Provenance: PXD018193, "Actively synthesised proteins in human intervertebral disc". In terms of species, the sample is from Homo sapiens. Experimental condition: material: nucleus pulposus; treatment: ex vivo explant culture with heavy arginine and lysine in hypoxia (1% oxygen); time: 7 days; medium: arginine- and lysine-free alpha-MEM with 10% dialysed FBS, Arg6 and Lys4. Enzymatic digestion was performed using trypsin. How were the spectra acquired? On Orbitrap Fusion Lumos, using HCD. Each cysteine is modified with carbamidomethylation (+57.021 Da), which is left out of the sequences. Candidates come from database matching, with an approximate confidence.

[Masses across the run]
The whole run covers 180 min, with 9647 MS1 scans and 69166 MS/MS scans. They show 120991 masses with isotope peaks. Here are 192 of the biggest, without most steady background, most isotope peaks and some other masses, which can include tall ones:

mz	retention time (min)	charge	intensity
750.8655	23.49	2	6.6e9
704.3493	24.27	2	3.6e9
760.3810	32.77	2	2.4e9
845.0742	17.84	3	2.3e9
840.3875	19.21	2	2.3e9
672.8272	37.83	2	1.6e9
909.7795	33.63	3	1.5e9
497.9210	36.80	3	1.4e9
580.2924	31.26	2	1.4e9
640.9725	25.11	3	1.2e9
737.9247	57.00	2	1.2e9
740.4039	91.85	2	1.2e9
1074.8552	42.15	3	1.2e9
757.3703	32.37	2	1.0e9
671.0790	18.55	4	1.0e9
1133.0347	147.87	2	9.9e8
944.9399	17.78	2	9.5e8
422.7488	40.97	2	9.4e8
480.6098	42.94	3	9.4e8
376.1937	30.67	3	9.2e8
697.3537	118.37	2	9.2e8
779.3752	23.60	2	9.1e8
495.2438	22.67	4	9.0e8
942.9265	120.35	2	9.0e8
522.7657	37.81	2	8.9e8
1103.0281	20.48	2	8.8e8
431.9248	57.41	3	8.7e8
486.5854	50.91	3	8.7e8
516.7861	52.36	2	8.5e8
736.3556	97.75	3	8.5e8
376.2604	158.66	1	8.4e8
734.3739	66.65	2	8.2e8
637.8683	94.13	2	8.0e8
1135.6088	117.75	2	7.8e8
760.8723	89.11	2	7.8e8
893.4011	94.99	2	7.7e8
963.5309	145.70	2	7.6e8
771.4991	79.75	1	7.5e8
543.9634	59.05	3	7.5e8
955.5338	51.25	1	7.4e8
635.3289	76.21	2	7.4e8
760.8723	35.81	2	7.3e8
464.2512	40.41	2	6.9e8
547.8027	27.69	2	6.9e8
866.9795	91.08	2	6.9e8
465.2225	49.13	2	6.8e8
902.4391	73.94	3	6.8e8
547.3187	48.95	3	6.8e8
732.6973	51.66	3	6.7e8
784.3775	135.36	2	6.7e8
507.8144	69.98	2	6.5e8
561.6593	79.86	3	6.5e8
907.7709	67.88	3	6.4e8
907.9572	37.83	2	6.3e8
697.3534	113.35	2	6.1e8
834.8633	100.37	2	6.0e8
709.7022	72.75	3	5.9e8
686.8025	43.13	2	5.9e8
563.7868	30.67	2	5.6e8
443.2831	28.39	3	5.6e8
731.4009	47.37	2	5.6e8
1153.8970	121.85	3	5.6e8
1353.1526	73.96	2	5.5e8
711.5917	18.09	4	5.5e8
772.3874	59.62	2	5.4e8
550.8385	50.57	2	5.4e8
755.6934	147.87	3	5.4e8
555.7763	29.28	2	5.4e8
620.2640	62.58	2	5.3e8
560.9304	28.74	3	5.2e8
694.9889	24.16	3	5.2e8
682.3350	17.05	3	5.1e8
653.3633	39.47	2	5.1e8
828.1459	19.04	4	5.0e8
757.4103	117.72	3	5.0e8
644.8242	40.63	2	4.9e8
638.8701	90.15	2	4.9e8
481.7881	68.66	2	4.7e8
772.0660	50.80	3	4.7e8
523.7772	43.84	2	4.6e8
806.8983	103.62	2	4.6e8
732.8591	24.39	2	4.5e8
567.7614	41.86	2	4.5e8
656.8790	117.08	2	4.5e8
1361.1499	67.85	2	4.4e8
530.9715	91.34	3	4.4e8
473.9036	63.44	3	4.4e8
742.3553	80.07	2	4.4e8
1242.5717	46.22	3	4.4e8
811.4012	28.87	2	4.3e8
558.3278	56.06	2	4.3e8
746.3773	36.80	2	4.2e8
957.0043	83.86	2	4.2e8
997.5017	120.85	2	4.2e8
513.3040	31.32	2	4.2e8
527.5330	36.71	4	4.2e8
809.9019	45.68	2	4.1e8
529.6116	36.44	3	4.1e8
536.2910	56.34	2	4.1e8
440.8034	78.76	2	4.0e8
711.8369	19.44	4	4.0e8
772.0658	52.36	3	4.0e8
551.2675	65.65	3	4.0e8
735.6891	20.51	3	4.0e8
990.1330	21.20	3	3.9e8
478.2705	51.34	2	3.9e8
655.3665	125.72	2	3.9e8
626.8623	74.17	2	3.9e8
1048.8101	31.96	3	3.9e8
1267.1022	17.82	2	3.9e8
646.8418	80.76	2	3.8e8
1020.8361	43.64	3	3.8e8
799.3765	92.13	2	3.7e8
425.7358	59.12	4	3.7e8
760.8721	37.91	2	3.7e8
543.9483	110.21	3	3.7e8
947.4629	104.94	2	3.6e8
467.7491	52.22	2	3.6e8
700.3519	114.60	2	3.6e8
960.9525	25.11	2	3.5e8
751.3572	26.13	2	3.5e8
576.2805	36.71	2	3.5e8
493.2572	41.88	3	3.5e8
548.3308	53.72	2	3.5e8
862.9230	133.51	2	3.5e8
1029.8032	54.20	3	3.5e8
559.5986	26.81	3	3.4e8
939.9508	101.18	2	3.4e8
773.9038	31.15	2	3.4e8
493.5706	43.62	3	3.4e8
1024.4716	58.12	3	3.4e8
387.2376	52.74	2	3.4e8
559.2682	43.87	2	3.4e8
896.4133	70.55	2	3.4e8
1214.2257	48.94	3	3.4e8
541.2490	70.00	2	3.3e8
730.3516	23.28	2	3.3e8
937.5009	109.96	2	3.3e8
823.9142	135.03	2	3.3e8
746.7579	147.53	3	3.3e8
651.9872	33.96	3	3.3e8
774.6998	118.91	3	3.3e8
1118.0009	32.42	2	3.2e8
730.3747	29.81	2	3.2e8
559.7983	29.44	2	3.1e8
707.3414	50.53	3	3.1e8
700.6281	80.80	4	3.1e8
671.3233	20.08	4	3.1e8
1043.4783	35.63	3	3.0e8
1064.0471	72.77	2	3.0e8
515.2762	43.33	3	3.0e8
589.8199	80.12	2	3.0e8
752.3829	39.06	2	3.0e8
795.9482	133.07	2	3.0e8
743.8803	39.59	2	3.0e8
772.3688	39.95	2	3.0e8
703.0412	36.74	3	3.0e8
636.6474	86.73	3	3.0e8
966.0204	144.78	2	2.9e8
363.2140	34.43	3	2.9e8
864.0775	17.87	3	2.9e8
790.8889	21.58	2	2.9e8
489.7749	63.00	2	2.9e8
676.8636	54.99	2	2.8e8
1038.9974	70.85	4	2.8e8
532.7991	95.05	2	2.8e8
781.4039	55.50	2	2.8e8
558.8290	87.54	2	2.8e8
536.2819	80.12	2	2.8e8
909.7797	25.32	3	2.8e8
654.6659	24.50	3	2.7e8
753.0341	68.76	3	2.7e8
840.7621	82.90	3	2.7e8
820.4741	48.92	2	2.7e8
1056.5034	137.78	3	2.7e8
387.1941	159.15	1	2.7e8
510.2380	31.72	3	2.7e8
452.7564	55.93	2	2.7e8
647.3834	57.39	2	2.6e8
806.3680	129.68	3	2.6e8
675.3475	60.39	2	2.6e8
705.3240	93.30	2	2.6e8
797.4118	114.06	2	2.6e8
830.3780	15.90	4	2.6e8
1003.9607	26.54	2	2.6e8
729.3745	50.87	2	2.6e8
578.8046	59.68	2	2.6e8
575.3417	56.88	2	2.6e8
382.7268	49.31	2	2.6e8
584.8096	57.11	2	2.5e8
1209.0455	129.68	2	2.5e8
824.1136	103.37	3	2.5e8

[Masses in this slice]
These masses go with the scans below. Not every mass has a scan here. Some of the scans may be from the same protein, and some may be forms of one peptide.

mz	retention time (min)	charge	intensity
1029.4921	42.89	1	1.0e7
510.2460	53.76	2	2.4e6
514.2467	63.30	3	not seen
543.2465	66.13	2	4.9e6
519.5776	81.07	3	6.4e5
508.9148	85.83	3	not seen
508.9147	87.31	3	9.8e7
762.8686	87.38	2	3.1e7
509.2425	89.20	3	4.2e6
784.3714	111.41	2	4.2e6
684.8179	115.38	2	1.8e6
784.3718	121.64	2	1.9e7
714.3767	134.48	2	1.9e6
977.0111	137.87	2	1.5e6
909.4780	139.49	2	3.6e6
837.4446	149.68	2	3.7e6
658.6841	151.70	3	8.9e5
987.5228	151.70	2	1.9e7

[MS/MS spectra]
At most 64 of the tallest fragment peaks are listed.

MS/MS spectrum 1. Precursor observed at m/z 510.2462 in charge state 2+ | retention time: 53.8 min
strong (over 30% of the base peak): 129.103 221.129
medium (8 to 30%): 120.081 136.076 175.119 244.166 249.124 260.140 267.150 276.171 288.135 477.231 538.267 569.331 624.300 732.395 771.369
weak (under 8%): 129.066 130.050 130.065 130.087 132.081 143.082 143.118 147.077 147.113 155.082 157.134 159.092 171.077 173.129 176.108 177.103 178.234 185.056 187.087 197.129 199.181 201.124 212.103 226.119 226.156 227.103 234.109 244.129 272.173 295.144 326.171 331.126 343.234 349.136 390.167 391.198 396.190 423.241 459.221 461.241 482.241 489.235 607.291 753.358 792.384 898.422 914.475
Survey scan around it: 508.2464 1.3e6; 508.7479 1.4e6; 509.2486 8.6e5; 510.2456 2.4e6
ID: TFFFKDSQ, probability 99%
Source protein: Proteoglycan 4 (PRG4, Q92954)
Fragment matches:
120.081,imm(F)
129.066,y1-H2O
130.050,y1-NH3
147.077,y1
221.129,a2
234.109,y2
249.124,b2
331.126,y3-H2O
349.136,y3
391.198,internal FKD
396.190,b3
423.241,internal FFK
459.221,y4-H2O
477.231,y4
538.267,internal FFKD
624.300,y5
753.358,y6-H2O
771.369,y6

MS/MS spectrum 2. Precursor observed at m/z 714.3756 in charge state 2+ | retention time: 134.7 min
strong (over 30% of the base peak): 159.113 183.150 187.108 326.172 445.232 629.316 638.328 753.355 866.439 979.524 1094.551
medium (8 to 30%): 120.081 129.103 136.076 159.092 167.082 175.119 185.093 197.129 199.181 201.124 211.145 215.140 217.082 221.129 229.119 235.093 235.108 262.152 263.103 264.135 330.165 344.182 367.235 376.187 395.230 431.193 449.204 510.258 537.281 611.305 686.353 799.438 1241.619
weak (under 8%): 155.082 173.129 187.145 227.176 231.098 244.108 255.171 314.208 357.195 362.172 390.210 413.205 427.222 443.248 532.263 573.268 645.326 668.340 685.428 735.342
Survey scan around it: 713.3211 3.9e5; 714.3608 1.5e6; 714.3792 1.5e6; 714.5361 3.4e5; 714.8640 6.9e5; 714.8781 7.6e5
ID: ITEVWGIPSPIDT, probability 99%
Source protein: Proteoglycan 4 (PRG4, Q92954)
Fragment matches:
159.092,imm(W)
187.145,a2
197.129,b2-H2O
215.140,b2
217.082,y2-H2O
235.093,y2
326.172,b3-H2O
330.165,y3-H2O
344.182,b3
357.195,internal WGI
395.230,internal IPSP
413.205,internal SPID
427.222,y4-H2O
443.248,b4
445.232,y4
510.258,internal PSPID
532.263,y5
611.305,y6-H2O
629.316,y6
668.340,b6-H2O
686.353,b6
799.438,b7

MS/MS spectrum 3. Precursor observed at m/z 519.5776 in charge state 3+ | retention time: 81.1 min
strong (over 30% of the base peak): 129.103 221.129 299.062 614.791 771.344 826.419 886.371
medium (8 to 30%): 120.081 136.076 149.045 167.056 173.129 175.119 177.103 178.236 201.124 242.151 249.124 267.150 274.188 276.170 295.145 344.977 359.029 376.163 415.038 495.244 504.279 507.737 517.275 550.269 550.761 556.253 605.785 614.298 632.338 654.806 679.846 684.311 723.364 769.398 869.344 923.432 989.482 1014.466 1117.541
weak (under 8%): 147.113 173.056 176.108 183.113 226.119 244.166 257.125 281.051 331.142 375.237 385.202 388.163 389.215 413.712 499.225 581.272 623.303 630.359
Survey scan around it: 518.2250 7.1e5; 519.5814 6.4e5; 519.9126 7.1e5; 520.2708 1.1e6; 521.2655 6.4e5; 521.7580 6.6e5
Relative to scan 1, the neutral mass is about 537.23 Da heavier. The peaks in common include that scan's b2. Moved by the same mass: scan 1's y1 to 684.311 (y4 here), y2 to 771.344 (y5 here), y3 to 886.371 (y6 here), y4 to 1014.466 (y7 here).
ID: TFFFKDSQYW(+31.99)R, probability 90%
Source protein: Proteoglycan 4 (PRG4, Q92954)
Fragment matches:
120.081,imm(F)
136.076,imm(Y)
175.119,y1
221.129,a2
249.124,b2
376.163,y2-NH3
499.225,y7-NH3++
507.737,y7++
556.253,y3
581.272,y8++
654.806,y9++
684.311,y4
771.344,y5
869.344,y6-NH3
886.371,y6
1014.466,y7

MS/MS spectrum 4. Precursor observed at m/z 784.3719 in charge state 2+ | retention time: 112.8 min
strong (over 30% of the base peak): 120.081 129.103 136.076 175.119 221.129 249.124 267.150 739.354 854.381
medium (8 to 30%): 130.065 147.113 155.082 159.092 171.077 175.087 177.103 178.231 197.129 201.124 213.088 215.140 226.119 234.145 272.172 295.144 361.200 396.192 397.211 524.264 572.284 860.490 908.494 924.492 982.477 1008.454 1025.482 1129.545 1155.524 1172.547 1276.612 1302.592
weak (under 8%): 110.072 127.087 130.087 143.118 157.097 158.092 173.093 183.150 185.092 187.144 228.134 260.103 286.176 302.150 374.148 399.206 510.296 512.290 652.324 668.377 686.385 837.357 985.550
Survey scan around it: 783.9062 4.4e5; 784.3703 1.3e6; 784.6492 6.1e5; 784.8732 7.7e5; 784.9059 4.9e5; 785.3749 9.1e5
Against scan 3, this peptide measures about 11.02 Da heavier. Shared peaks include that scan's b2 and y1. Shifted by that mass: scan 3's y7 to 1025.482.
ID: TFFFK(+43.01)DSQYWR, probability 90%
Source protein: Proteoglycan 4 (PRG4, Q92954)
Fragment matches:
120.081,imm(F)
136.076,imm(Y)
158.092,y1-NH3
159.092,imm(W)
175.119,y1
221.129,a2
249.124,b2
267.150,internal FF-CO
295.144,internal FF
361.200,y2
396.192,b3
524.264,y3
652.324,y4
739.354,y5
837.357,y6-NH3
854.381,y6
1008.454,y7-NH3
1025.482,y7
1155.524,y8-NH3
1172.547,y8
1302.592,y9-NH3

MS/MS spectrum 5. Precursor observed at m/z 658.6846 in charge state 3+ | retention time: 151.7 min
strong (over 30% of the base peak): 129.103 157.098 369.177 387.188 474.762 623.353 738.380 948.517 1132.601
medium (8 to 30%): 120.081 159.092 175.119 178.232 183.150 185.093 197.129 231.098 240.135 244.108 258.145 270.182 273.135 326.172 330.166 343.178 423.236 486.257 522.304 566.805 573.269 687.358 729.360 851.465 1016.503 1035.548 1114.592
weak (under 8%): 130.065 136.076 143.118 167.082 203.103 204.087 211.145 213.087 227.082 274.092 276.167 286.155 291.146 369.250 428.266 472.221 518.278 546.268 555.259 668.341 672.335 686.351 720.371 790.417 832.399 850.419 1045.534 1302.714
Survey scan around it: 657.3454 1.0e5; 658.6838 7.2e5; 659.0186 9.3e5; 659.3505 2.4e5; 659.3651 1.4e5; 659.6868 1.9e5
ID: (+43.01)-ITEVWGIPSPIDTVFTR, probability 90%
Source protein: Proteoglycan 4 (PRG4, Q92954)
Fragment matches:
120.081,imm(F)
129.103,a1
157.098,b1
159.092,imm(W)
167.082,internal PS-H2O
175.119,y1
183.150,internal IP-CO
185.093,internal PS
203.103,internal TE-CO
211.145,internal IP
213.087,internal TE-H2O
231.098,internal TE
240.135,b2-H2O
244.108,internal WG
258.145,b2
276.167,y2
286.155,internal VW
326.172,internal PID
330.166,internal TEV
343.178,internal VWG
369.177,b3-H2O
387.188,b3
423.236,y3
472.221,internal EVWG
474.762,y8++
486.257,b4
518.278,y9++
522.304,y4
566.805,y10++
623.353,y5
672.335,b5
720.371,y6-H2O
729.360,b6
738.380,y6
851.465,y7
948.517,y8
1035.548,y9
1114.592,y10-H2O
1132.601,y10
1302.714,y12

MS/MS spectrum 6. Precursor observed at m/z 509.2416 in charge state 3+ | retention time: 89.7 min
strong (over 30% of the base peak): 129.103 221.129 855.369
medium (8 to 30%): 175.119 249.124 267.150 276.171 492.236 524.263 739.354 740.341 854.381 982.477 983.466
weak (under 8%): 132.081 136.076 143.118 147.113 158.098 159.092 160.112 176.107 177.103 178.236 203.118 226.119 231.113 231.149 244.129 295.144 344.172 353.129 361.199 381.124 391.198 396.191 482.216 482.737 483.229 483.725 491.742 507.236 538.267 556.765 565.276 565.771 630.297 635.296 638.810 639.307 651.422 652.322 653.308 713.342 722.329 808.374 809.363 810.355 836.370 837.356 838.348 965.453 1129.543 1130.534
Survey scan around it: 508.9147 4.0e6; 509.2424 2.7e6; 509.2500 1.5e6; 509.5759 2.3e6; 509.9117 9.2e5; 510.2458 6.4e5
Relative to scan 3, this peptide measures about 31.01 Da lighter. The peaks in common include scan 3's b2 and y1. Moved by the same mass, divided by the ion's charge: scan 3's y4 to 653.308, y5 to 740.341, y6 to 855.369, y7 to 983.466, y7++ to 492.236.
ID: TFFFKDSQ(+0.98)YWR, probability 95%
Source protein: Proteoglycan 4 (PRG4, Q92954)
Fragment matches:
136.076,imm(Y)
159.092,imm(W)
175.119,y1
221.129,a2
231.113,b2-H2O
244.129,internal KD
249.124,b2
267.150,internal FF-CO
276.171,internal FK
295.144,internal FF
344.172,y2-NH3
361.199,y2
391.198,internal FKD
396.191,b3
483.229,y7-H2O++
483.725,y7-NH3++
492.236,y7++
507.236,y3-NH3
524.263,y3
538.267,internal FFKD
556.765,y8-H2O++
565.771,y8++
630.297,y9-H2O++
635.296,y4-H2O
639.307,y9++
653.308,y4
722.329,y5-H2O
740.341,y5
837.356,y6-H2O
838.348,y6-NH3
855.369,y6
965.453,y7-H2O
983.466,y7
1130.534,y8

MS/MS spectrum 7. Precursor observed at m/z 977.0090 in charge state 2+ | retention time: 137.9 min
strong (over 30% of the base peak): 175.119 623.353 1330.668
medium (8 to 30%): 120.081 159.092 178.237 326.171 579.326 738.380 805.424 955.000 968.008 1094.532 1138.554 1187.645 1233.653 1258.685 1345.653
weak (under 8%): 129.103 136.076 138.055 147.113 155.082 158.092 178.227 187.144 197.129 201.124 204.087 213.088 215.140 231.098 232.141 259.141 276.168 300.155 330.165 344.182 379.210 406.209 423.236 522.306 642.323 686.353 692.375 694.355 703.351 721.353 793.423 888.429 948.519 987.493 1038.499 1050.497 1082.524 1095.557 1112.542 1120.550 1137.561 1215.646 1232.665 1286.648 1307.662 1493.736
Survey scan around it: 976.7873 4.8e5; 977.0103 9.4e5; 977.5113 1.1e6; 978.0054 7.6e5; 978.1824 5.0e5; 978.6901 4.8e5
ID: no reliable match

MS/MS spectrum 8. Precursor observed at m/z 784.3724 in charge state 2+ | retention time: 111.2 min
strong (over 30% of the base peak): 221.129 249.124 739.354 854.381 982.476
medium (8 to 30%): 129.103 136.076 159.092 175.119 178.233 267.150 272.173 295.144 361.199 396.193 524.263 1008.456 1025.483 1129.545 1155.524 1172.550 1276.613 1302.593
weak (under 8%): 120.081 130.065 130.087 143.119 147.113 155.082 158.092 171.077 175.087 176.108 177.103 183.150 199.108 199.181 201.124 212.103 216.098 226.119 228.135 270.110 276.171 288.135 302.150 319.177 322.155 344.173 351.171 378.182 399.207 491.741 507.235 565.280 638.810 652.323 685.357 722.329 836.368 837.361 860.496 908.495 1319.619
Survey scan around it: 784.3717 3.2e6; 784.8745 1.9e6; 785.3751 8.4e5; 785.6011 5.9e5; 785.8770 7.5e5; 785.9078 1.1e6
The same precursor as scan 4, but 2 min earlier. The peaks in common include scan 4's y1, y2, y3, y4, y5, y6, y7 and y8.
ID: TFFFK(+43.01)DSQYWR, probability 85%
Source protein: Proteoglycan 4 (PRG4, Q92954)
Fragment matches:
120.081,imm(F)
136.076,imm(Y)
158.092,y1-NH3
159.092,imm(W)
175.119,y1
216.098,internal SQ
221.129,a2
249.124,b2
267.150,internal FF-CO
295.144,internal FF
319.177,internal FK(+43.01)
344.173,y2-NH3
361.199,y2
378.182,b3-H2O
396.193,b3
507.235,y3-NH3
524.263,y3
652.323,y4
722.329,y5-NH3
739.354,y5
836.368,y6-H2O
837.361,y6-NH3
854.381,y6
1008.456,y7-NH3
1025.483,y7
1155.524,y8-NH3
1172.550,y8
1302.593,y9-NH3
1319.619,y9

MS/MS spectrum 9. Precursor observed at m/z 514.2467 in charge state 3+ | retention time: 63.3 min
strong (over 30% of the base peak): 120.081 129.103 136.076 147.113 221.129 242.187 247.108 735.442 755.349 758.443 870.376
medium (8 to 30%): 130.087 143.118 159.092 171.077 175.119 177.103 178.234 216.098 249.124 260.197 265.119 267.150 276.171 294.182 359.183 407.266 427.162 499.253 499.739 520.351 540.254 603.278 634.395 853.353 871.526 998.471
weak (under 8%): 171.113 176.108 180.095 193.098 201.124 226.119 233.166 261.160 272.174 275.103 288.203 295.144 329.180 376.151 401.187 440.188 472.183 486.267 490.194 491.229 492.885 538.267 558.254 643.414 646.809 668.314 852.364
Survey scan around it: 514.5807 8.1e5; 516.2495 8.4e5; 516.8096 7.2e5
Compared with scan 6, the neutral mass is about 15.02 Da heavier. Recurring here: scan 6's b2 and y1. Shifted by that mass, divided by the ion's charge: scan 6's y4 to 668.314, y5 to 755.349, y6 to 870.376, y7 to 998.471, y7++ to 499.739.
ID: TFFFKDSQYW(+15.99)R, probability 75%
Source protein: Proteoglycan 4 (PRG4, Q92954), if the peptide is right
Fragment matches:
120.081,imm(F)
136.076,imm(Y)
159.092,imm(W)
175.119,y1
221.129,a2
249.124,b2
359.183,y2-H2O
491.229,y7-NH3++
499.739,y7++
538.267,internal FFKD
540.254,y3
646.809,y9++
668.314,y4
755.349,y5
852.364,y6-H2O
853.353,y6-NH3
870.376,y6
998.471,y7

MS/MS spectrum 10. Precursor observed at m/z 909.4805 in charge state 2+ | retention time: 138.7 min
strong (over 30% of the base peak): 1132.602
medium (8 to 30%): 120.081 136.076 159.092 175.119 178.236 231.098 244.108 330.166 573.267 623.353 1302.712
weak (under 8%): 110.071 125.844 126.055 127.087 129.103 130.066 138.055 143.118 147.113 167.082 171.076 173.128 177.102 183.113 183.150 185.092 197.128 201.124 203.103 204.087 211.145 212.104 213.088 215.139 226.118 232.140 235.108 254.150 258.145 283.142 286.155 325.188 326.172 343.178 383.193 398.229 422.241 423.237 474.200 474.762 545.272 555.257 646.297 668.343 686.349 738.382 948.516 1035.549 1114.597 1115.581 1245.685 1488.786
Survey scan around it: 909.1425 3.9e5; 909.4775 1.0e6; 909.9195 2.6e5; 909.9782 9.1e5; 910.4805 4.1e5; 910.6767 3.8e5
Against scan 5, this peptide measures about 156.09 Da lighter. Shared peaks include that scan's y3, y5, y6, y8, y8++, y9, y10 and y12. Shifted by that mass: that scan's b3 to 231.098 (b2 here), b4 to 330.166 (b3 here), b6 to 573.267 (b5 here).
ID: TEVWGIPSPIDTVFTR, probability 99%
Source protein: Proteoglycan 4 (PRG4, Q92954)
Fragment matches:
120.081,imm(F)
159.092,imm(W)
167.082,internal PS-H2O
173.128,internal TV-CO
175.119,y1
183.113,internal TV-H2O
183.150,internal IP-CO
185.092,internal PS
201.124,internal TV
203.103,a2
211.145,internal IP
213.088,b2-H2O
231.098,b2
244.108,internal WG
286.155,internal VW
326.172,internal PID
330.166,b3
343.178,internal VWG
423.237,y3
474.762,y8++
545.272,a5
555.257,b5-H2O
573.267,b5
623.353,y5
668.343,b6-H2O
686.349,b6
738.382,y6
948.516,y8
1035.549,y9
1114.597,y10-H2O
1115.581,y10-NH3
1132.602,y10
1245.685,y11
1302.712,y12
1488.786,y13

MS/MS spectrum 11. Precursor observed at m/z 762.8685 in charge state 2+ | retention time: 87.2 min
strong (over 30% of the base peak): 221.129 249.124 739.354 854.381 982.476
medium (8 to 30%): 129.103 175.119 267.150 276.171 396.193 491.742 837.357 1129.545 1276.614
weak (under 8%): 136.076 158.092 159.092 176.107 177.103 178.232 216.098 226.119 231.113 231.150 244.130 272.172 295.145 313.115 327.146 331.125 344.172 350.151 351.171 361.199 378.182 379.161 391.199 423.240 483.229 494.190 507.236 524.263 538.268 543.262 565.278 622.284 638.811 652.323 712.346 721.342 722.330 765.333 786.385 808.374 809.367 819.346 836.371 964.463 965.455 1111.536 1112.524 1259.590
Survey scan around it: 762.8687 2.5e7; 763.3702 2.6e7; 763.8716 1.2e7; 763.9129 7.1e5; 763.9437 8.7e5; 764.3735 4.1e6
Against scan 6, this peptide measures about 0.98 Da lighter. Recurring here: scan 6's b2, b3, y1, y2 and y3. Moved by the same mass, divided by the ion's charge: that scan's y4 to 652.323, y5 to 739.354, y6 to 854.381, y7 to 982.476, y7++ to 491.742.
ID: TFFFKDSQYWR, probability 99%
Source protein: Proteoglycan 4 (PRG4, Q92954)
Fragment matches:
136.076,imm(Y)
158.092,y1-NH3
159.092,imm(W)
175.119,y1
216.098,internal SQ
221.129,a2
231.113,b2-H2O
244.130,internal KD
249.124,b2
267.150,internal FF-CO
276.171,internal FK
295.145,internal FF
313.115,internal DSQ-H2O
331.125,internal DSQ
344.172,y2-NH3
350.151,internal YW
361.199,y2
378.182,b3-H2O
379.161,internal SQY
391.199,internal FKD
396.193,b3
423.240,internal FFK
483.229,y7-NH3++
491.742,y7++
494.190,internal DSQY
507.236,y3-NH3
524.263,y3
538.268,internal FFKD
543.262,b4
565.278,y8++
638.811,y9++
652.323,y4
712.346,y10++
721.342,y5-H2O
722.330,y5-NH3
739.354,y5
786.385,b6
836.371,y6-H2O
837.357,y6-NH3
854.381,y6
964.463,y7-H2O
965.455,y7-NH3
982.476,y7
1111.536,y8-H2O
1112.524,y8-NH3
1129.545,y8
1259.590,y9-NH3
1276.614,y9

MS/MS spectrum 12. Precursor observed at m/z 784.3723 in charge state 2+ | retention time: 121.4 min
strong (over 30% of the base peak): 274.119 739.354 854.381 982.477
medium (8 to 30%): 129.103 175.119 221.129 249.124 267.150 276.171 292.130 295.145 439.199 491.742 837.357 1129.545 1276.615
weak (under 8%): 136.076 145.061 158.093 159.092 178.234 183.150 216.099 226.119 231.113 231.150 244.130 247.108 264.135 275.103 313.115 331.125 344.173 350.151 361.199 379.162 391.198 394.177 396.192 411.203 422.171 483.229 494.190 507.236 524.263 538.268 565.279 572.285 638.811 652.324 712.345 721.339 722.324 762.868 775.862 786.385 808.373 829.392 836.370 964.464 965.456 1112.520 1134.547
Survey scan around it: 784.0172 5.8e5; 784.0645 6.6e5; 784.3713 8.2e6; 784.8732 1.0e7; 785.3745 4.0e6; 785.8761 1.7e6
The same precursor as scan 8, but 10 min later. A modification may sit on another residue here, which would move the fragments between the two sites. The peaks in common include scan 8's y1, y2, y3, y4, y5 and y6.
ID: (+43.01)-TFFFKDSQYWR, probability 90%
Source protein: Proteoglycan 4 (PRG4, Q92954)
Fragment matches:
136.076,imm(Y)
145.061,b1
158.093,y1-NH3
159.092,imm(W)
175.119,y1
216.099,internal SQ
244.130,internal KD
264.135,a2
267.150,internal FF-CO
274.119,b2-H2O
276.171,internal FK
292.130,b2
295.145,internal FF
313.115,internal DSQ-H2O
331.125,internal DSQ
344.173,y2-NH3
350.151,internal YW
361.199,y2
379.162,internal SQY
391.198,internal FKD
411.203,a3
439.199,b3
483.229,y7-NH3++
491.742,y7++
494.190,internal DSQY
507.236,y3-NH3
524.263,y3
538.268,internal FFKD
565.279,y8++
638.811,y9++
652.324,y4
712.345,y10++
721.339,y5-H2O
722.324,y5-NH3
739.354,y5
775.862,prec-NH3++
829.392,b6
836.370,y6-H2O
837.357,y6-NH3
854.381,y6
964.464,y7-H2O
965.456,y7-NH3
982.477,y7
1112.520,y8-NH3
1129.545,y8
1276.615,y9

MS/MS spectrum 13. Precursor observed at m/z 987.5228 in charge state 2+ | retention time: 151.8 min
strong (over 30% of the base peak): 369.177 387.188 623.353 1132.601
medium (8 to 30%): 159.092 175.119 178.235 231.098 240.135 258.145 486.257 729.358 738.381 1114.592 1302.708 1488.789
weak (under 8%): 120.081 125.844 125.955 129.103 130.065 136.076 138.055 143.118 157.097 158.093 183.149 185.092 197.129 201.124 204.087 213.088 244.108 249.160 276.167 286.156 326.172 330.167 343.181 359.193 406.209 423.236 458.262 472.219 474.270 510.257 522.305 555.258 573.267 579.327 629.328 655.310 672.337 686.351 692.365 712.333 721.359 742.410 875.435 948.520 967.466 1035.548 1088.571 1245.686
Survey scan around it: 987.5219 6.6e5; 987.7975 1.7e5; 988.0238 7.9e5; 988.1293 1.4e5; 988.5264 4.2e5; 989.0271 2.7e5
Same neutral mass as scan 5, at another charge and at about the same time. Recurring here: that scan's y3, y4, y5, y6, y8, y9, y10 and y12.
ID: (+43.01)-ITEVWGIPSPIDTVFTR, probability 90%
Source protein: Proteoglycan 4 (PRG4, Q92954)
Fragment matches:
120.081,imm(F)
129.103,a1
157.097,b1
158.093,y1-NH3
159.092,imm(W)
175.119,y1
185.092,internal PS
201.124,internal TV
213.088,internal TE-H2O
231.098,internal TE
240.135,b2-H2O
244.108,internal WG
258.145,b2
276.167,y2
286.156,internal VW
326.172,internal PID
330.167,internal TEV
359.193,a3
369.177,b3-H2O
387.188,b3
406.209,y3-NH3
423.236,y3
458.262,a4
472.219,internal EVWG
486.257,b4
510.257,internal PSPID
522.305,y4
623.353,y5
672.337,b5
721.359,y6-NH3
729.358,b6
738.381,y6
948.520,y8
1035.548,y9
1114.592,y10-H2O
1132.601,y10
1245.686,y11
1302.708,y12
1488.789,y13

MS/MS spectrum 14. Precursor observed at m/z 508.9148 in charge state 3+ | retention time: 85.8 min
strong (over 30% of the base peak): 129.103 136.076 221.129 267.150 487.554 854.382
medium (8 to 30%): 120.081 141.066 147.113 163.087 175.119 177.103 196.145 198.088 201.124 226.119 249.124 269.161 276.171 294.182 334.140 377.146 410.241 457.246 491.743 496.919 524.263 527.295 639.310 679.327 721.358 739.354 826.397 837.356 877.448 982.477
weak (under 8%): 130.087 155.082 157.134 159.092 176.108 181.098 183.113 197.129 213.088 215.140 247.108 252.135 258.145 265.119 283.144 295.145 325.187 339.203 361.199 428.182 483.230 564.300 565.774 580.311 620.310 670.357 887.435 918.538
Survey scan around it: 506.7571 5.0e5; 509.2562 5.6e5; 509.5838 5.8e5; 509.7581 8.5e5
Same neutral mass as scan 11, at another charge. The peaks in common include scan 11's b2, y1, y2, y3, y5, y6, y7 and y7++.
ID: TFFFKDSQYWR, probability 99%
Source protein: Proteoglycan 4 (PRG4, Q92954)
Fragment matches:
120.081,imm(F)
136.076,imm(Y)
159.092,imm(W)
175.119,y1
221.129,a2
249.124,b2
361.199,y2
483.230,y7-NH3++
491.743,y7++
524.263,y3
739.354,y5
837.356,y6-NH3
854.382,y6
982.477,y7

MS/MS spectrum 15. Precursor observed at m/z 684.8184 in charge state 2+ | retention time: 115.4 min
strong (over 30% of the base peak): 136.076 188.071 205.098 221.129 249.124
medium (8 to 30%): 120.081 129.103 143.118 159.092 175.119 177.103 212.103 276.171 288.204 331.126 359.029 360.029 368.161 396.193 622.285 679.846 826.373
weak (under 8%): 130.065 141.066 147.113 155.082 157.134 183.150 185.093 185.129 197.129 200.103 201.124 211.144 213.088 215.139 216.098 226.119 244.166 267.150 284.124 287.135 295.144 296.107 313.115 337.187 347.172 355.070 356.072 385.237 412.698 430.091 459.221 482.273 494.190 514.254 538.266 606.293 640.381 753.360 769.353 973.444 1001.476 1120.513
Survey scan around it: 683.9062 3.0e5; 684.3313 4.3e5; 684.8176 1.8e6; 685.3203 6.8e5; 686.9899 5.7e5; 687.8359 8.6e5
Compared with scan 11, the neutral mass is about 156.10 Da lighter. Shared peaks include that scan's b2 and b3. Shifted by that mass: scan 11's y2 to 205.098 (y1 here), y3 to 368.161 (y2 here), y7 to 826.373 (y6 here), y8 to 973.444 (y7 here), y9 to 1120.513 (y8 here).
ID: TFFFKDSQYW, probability 99%
Source protein: Proteoglycan 4 (PRG4, Q92954)
Fragment matches:
120.081,imm(F)
136.076,imm(Y)
159.092,imm(W)
205.098,y1
216.098,internal SQ
221.129,a2
249.124,b2
267.150,internal FF-CO
276.171,internal FK
295.144,internal FF
313.115,internal DSQ-H2O
331.126,internal DSQ
368.161,y2
396.193,b3
459.221,internal KDSQ
494.190,internal DSQY
538.266,internal FFKD
769.353,b6-NH3
826.373,y6
973.444,y7
1001.476,b8
1120.513,y8

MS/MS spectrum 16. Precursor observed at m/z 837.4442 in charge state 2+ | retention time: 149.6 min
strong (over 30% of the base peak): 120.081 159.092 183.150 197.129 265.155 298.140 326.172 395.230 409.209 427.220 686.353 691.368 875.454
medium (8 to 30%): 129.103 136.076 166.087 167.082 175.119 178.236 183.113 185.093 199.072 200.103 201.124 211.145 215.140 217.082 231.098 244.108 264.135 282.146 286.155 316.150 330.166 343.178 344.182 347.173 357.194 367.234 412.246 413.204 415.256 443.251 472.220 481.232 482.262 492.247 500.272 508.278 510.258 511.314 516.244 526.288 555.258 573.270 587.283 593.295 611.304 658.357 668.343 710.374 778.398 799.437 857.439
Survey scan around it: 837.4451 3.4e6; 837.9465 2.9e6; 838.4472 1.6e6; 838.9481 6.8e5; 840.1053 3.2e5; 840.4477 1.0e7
Relative to scan 2, the neutral mass is about 246.14 Da heavier. Recurring here: scan 2's b2, b3, b4, b6 and b7. Moved by the same mass: scan 2's y2 to 481.232 (y4 here), y4 to 691.368 (y6 here), y5 to 778.398 (y7 here), y6 to 875.454 (y8 here).
ID: ITEVWGIPSPIDTVF, probability 90%; else ITEVGWIPSPIDTVF, probability 10%
The peaks leave doubt about the order of one residue pair.
Source protein: Proteoglycan 4 (PRG4, Q92954)
Fragment matches under the best match:
120.081,imm(F)
159.092,imm(W)
166.087,y1
167.082,internal PS-H2O
183.113,internal TV-H2O
183.150,internal IP-CO
185.093,internal PS
197.129,b2-H2O
199.072,internal DT-H2O
201.124,internal TV
211.145,internal IP
215.140,b2
217.082,internal DT
231.098,internal TE
244.108,internal WG
264.135,internal PSP-H2O
265.155,y2
282.146,internal PSP
286.155,internal VW
298.140,internal DTV-H2O
316.150,internal DTV
326.172,b3-H2O
330.166,internal TEV
343.178,internal VWG
344.182,b3
357.194,internal WGI
395.230,internal IPSP
413.204,internal SPID
415.256,a4
427.220,internal PIDT
443.251,b4
472.220,internal EVWG
481.232,y4
510.258,internal PSPID
516.244,internal TEVW
526.288,internal PIDTV
611.304,internal PSPIDT
658.357,a6
668.343,b6-H2O
686.353,b6
691.368,y6
778.398,y7
799.437,b7
857.439,y8-H2O
875.454,y8

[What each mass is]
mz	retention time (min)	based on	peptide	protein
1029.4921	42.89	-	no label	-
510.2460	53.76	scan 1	TFFFKDSQ	PRG4
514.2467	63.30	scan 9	TFFFKDSQYW(+15.99)R (uncertain)	PRG4, if the peptide is right
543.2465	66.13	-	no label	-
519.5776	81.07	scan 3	TFFFKDSQYW(+31.99)R	PRG4
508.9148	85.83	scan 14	TFFFKDSQYWR	PRG4
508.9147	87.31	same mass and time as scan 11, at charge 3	TFFFKDSQYWR	PRG4
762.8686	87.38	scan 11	TFFFKDSQYWR	PRG4
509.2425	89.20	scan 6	TFFFKDSQ(+0.98)YWR	PRG4
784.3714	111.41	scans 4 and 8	TFFFK(+43.01)DSQYWR	PRG4
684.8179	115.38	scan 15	TFFFKDSQYW	PRG4
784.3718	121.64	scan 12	(+43.01)-TFFFKDSQYWR	PRG4
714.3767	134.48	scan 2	ITEVWGIPSPIDT	PRG4
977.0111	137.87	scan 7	no label	-
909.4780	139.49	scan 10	TEVWGIPSPIDTVFTR	PRG4
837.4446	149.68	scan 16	ITEVWGIPSPIDTVF	PRG4
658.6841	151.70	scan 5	(+43.01)-ITEVWGIPSPIDTVFTR	PRG4
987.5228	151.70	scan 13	(+43.01)-ITEVWGIPSPIDTVFTR	PRG4

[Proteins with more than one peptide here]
- Scans 1, 2, 3, 4, 5, 6, 8, 10, 11, 12, 13, 14, 15 and 16: 7 peptides of Proteoglycan 4 (PRG4, Q92954). These scans cover residues 1185-1201 and 1208-1218 of its 1404 residues. Scan 9 may belong here too.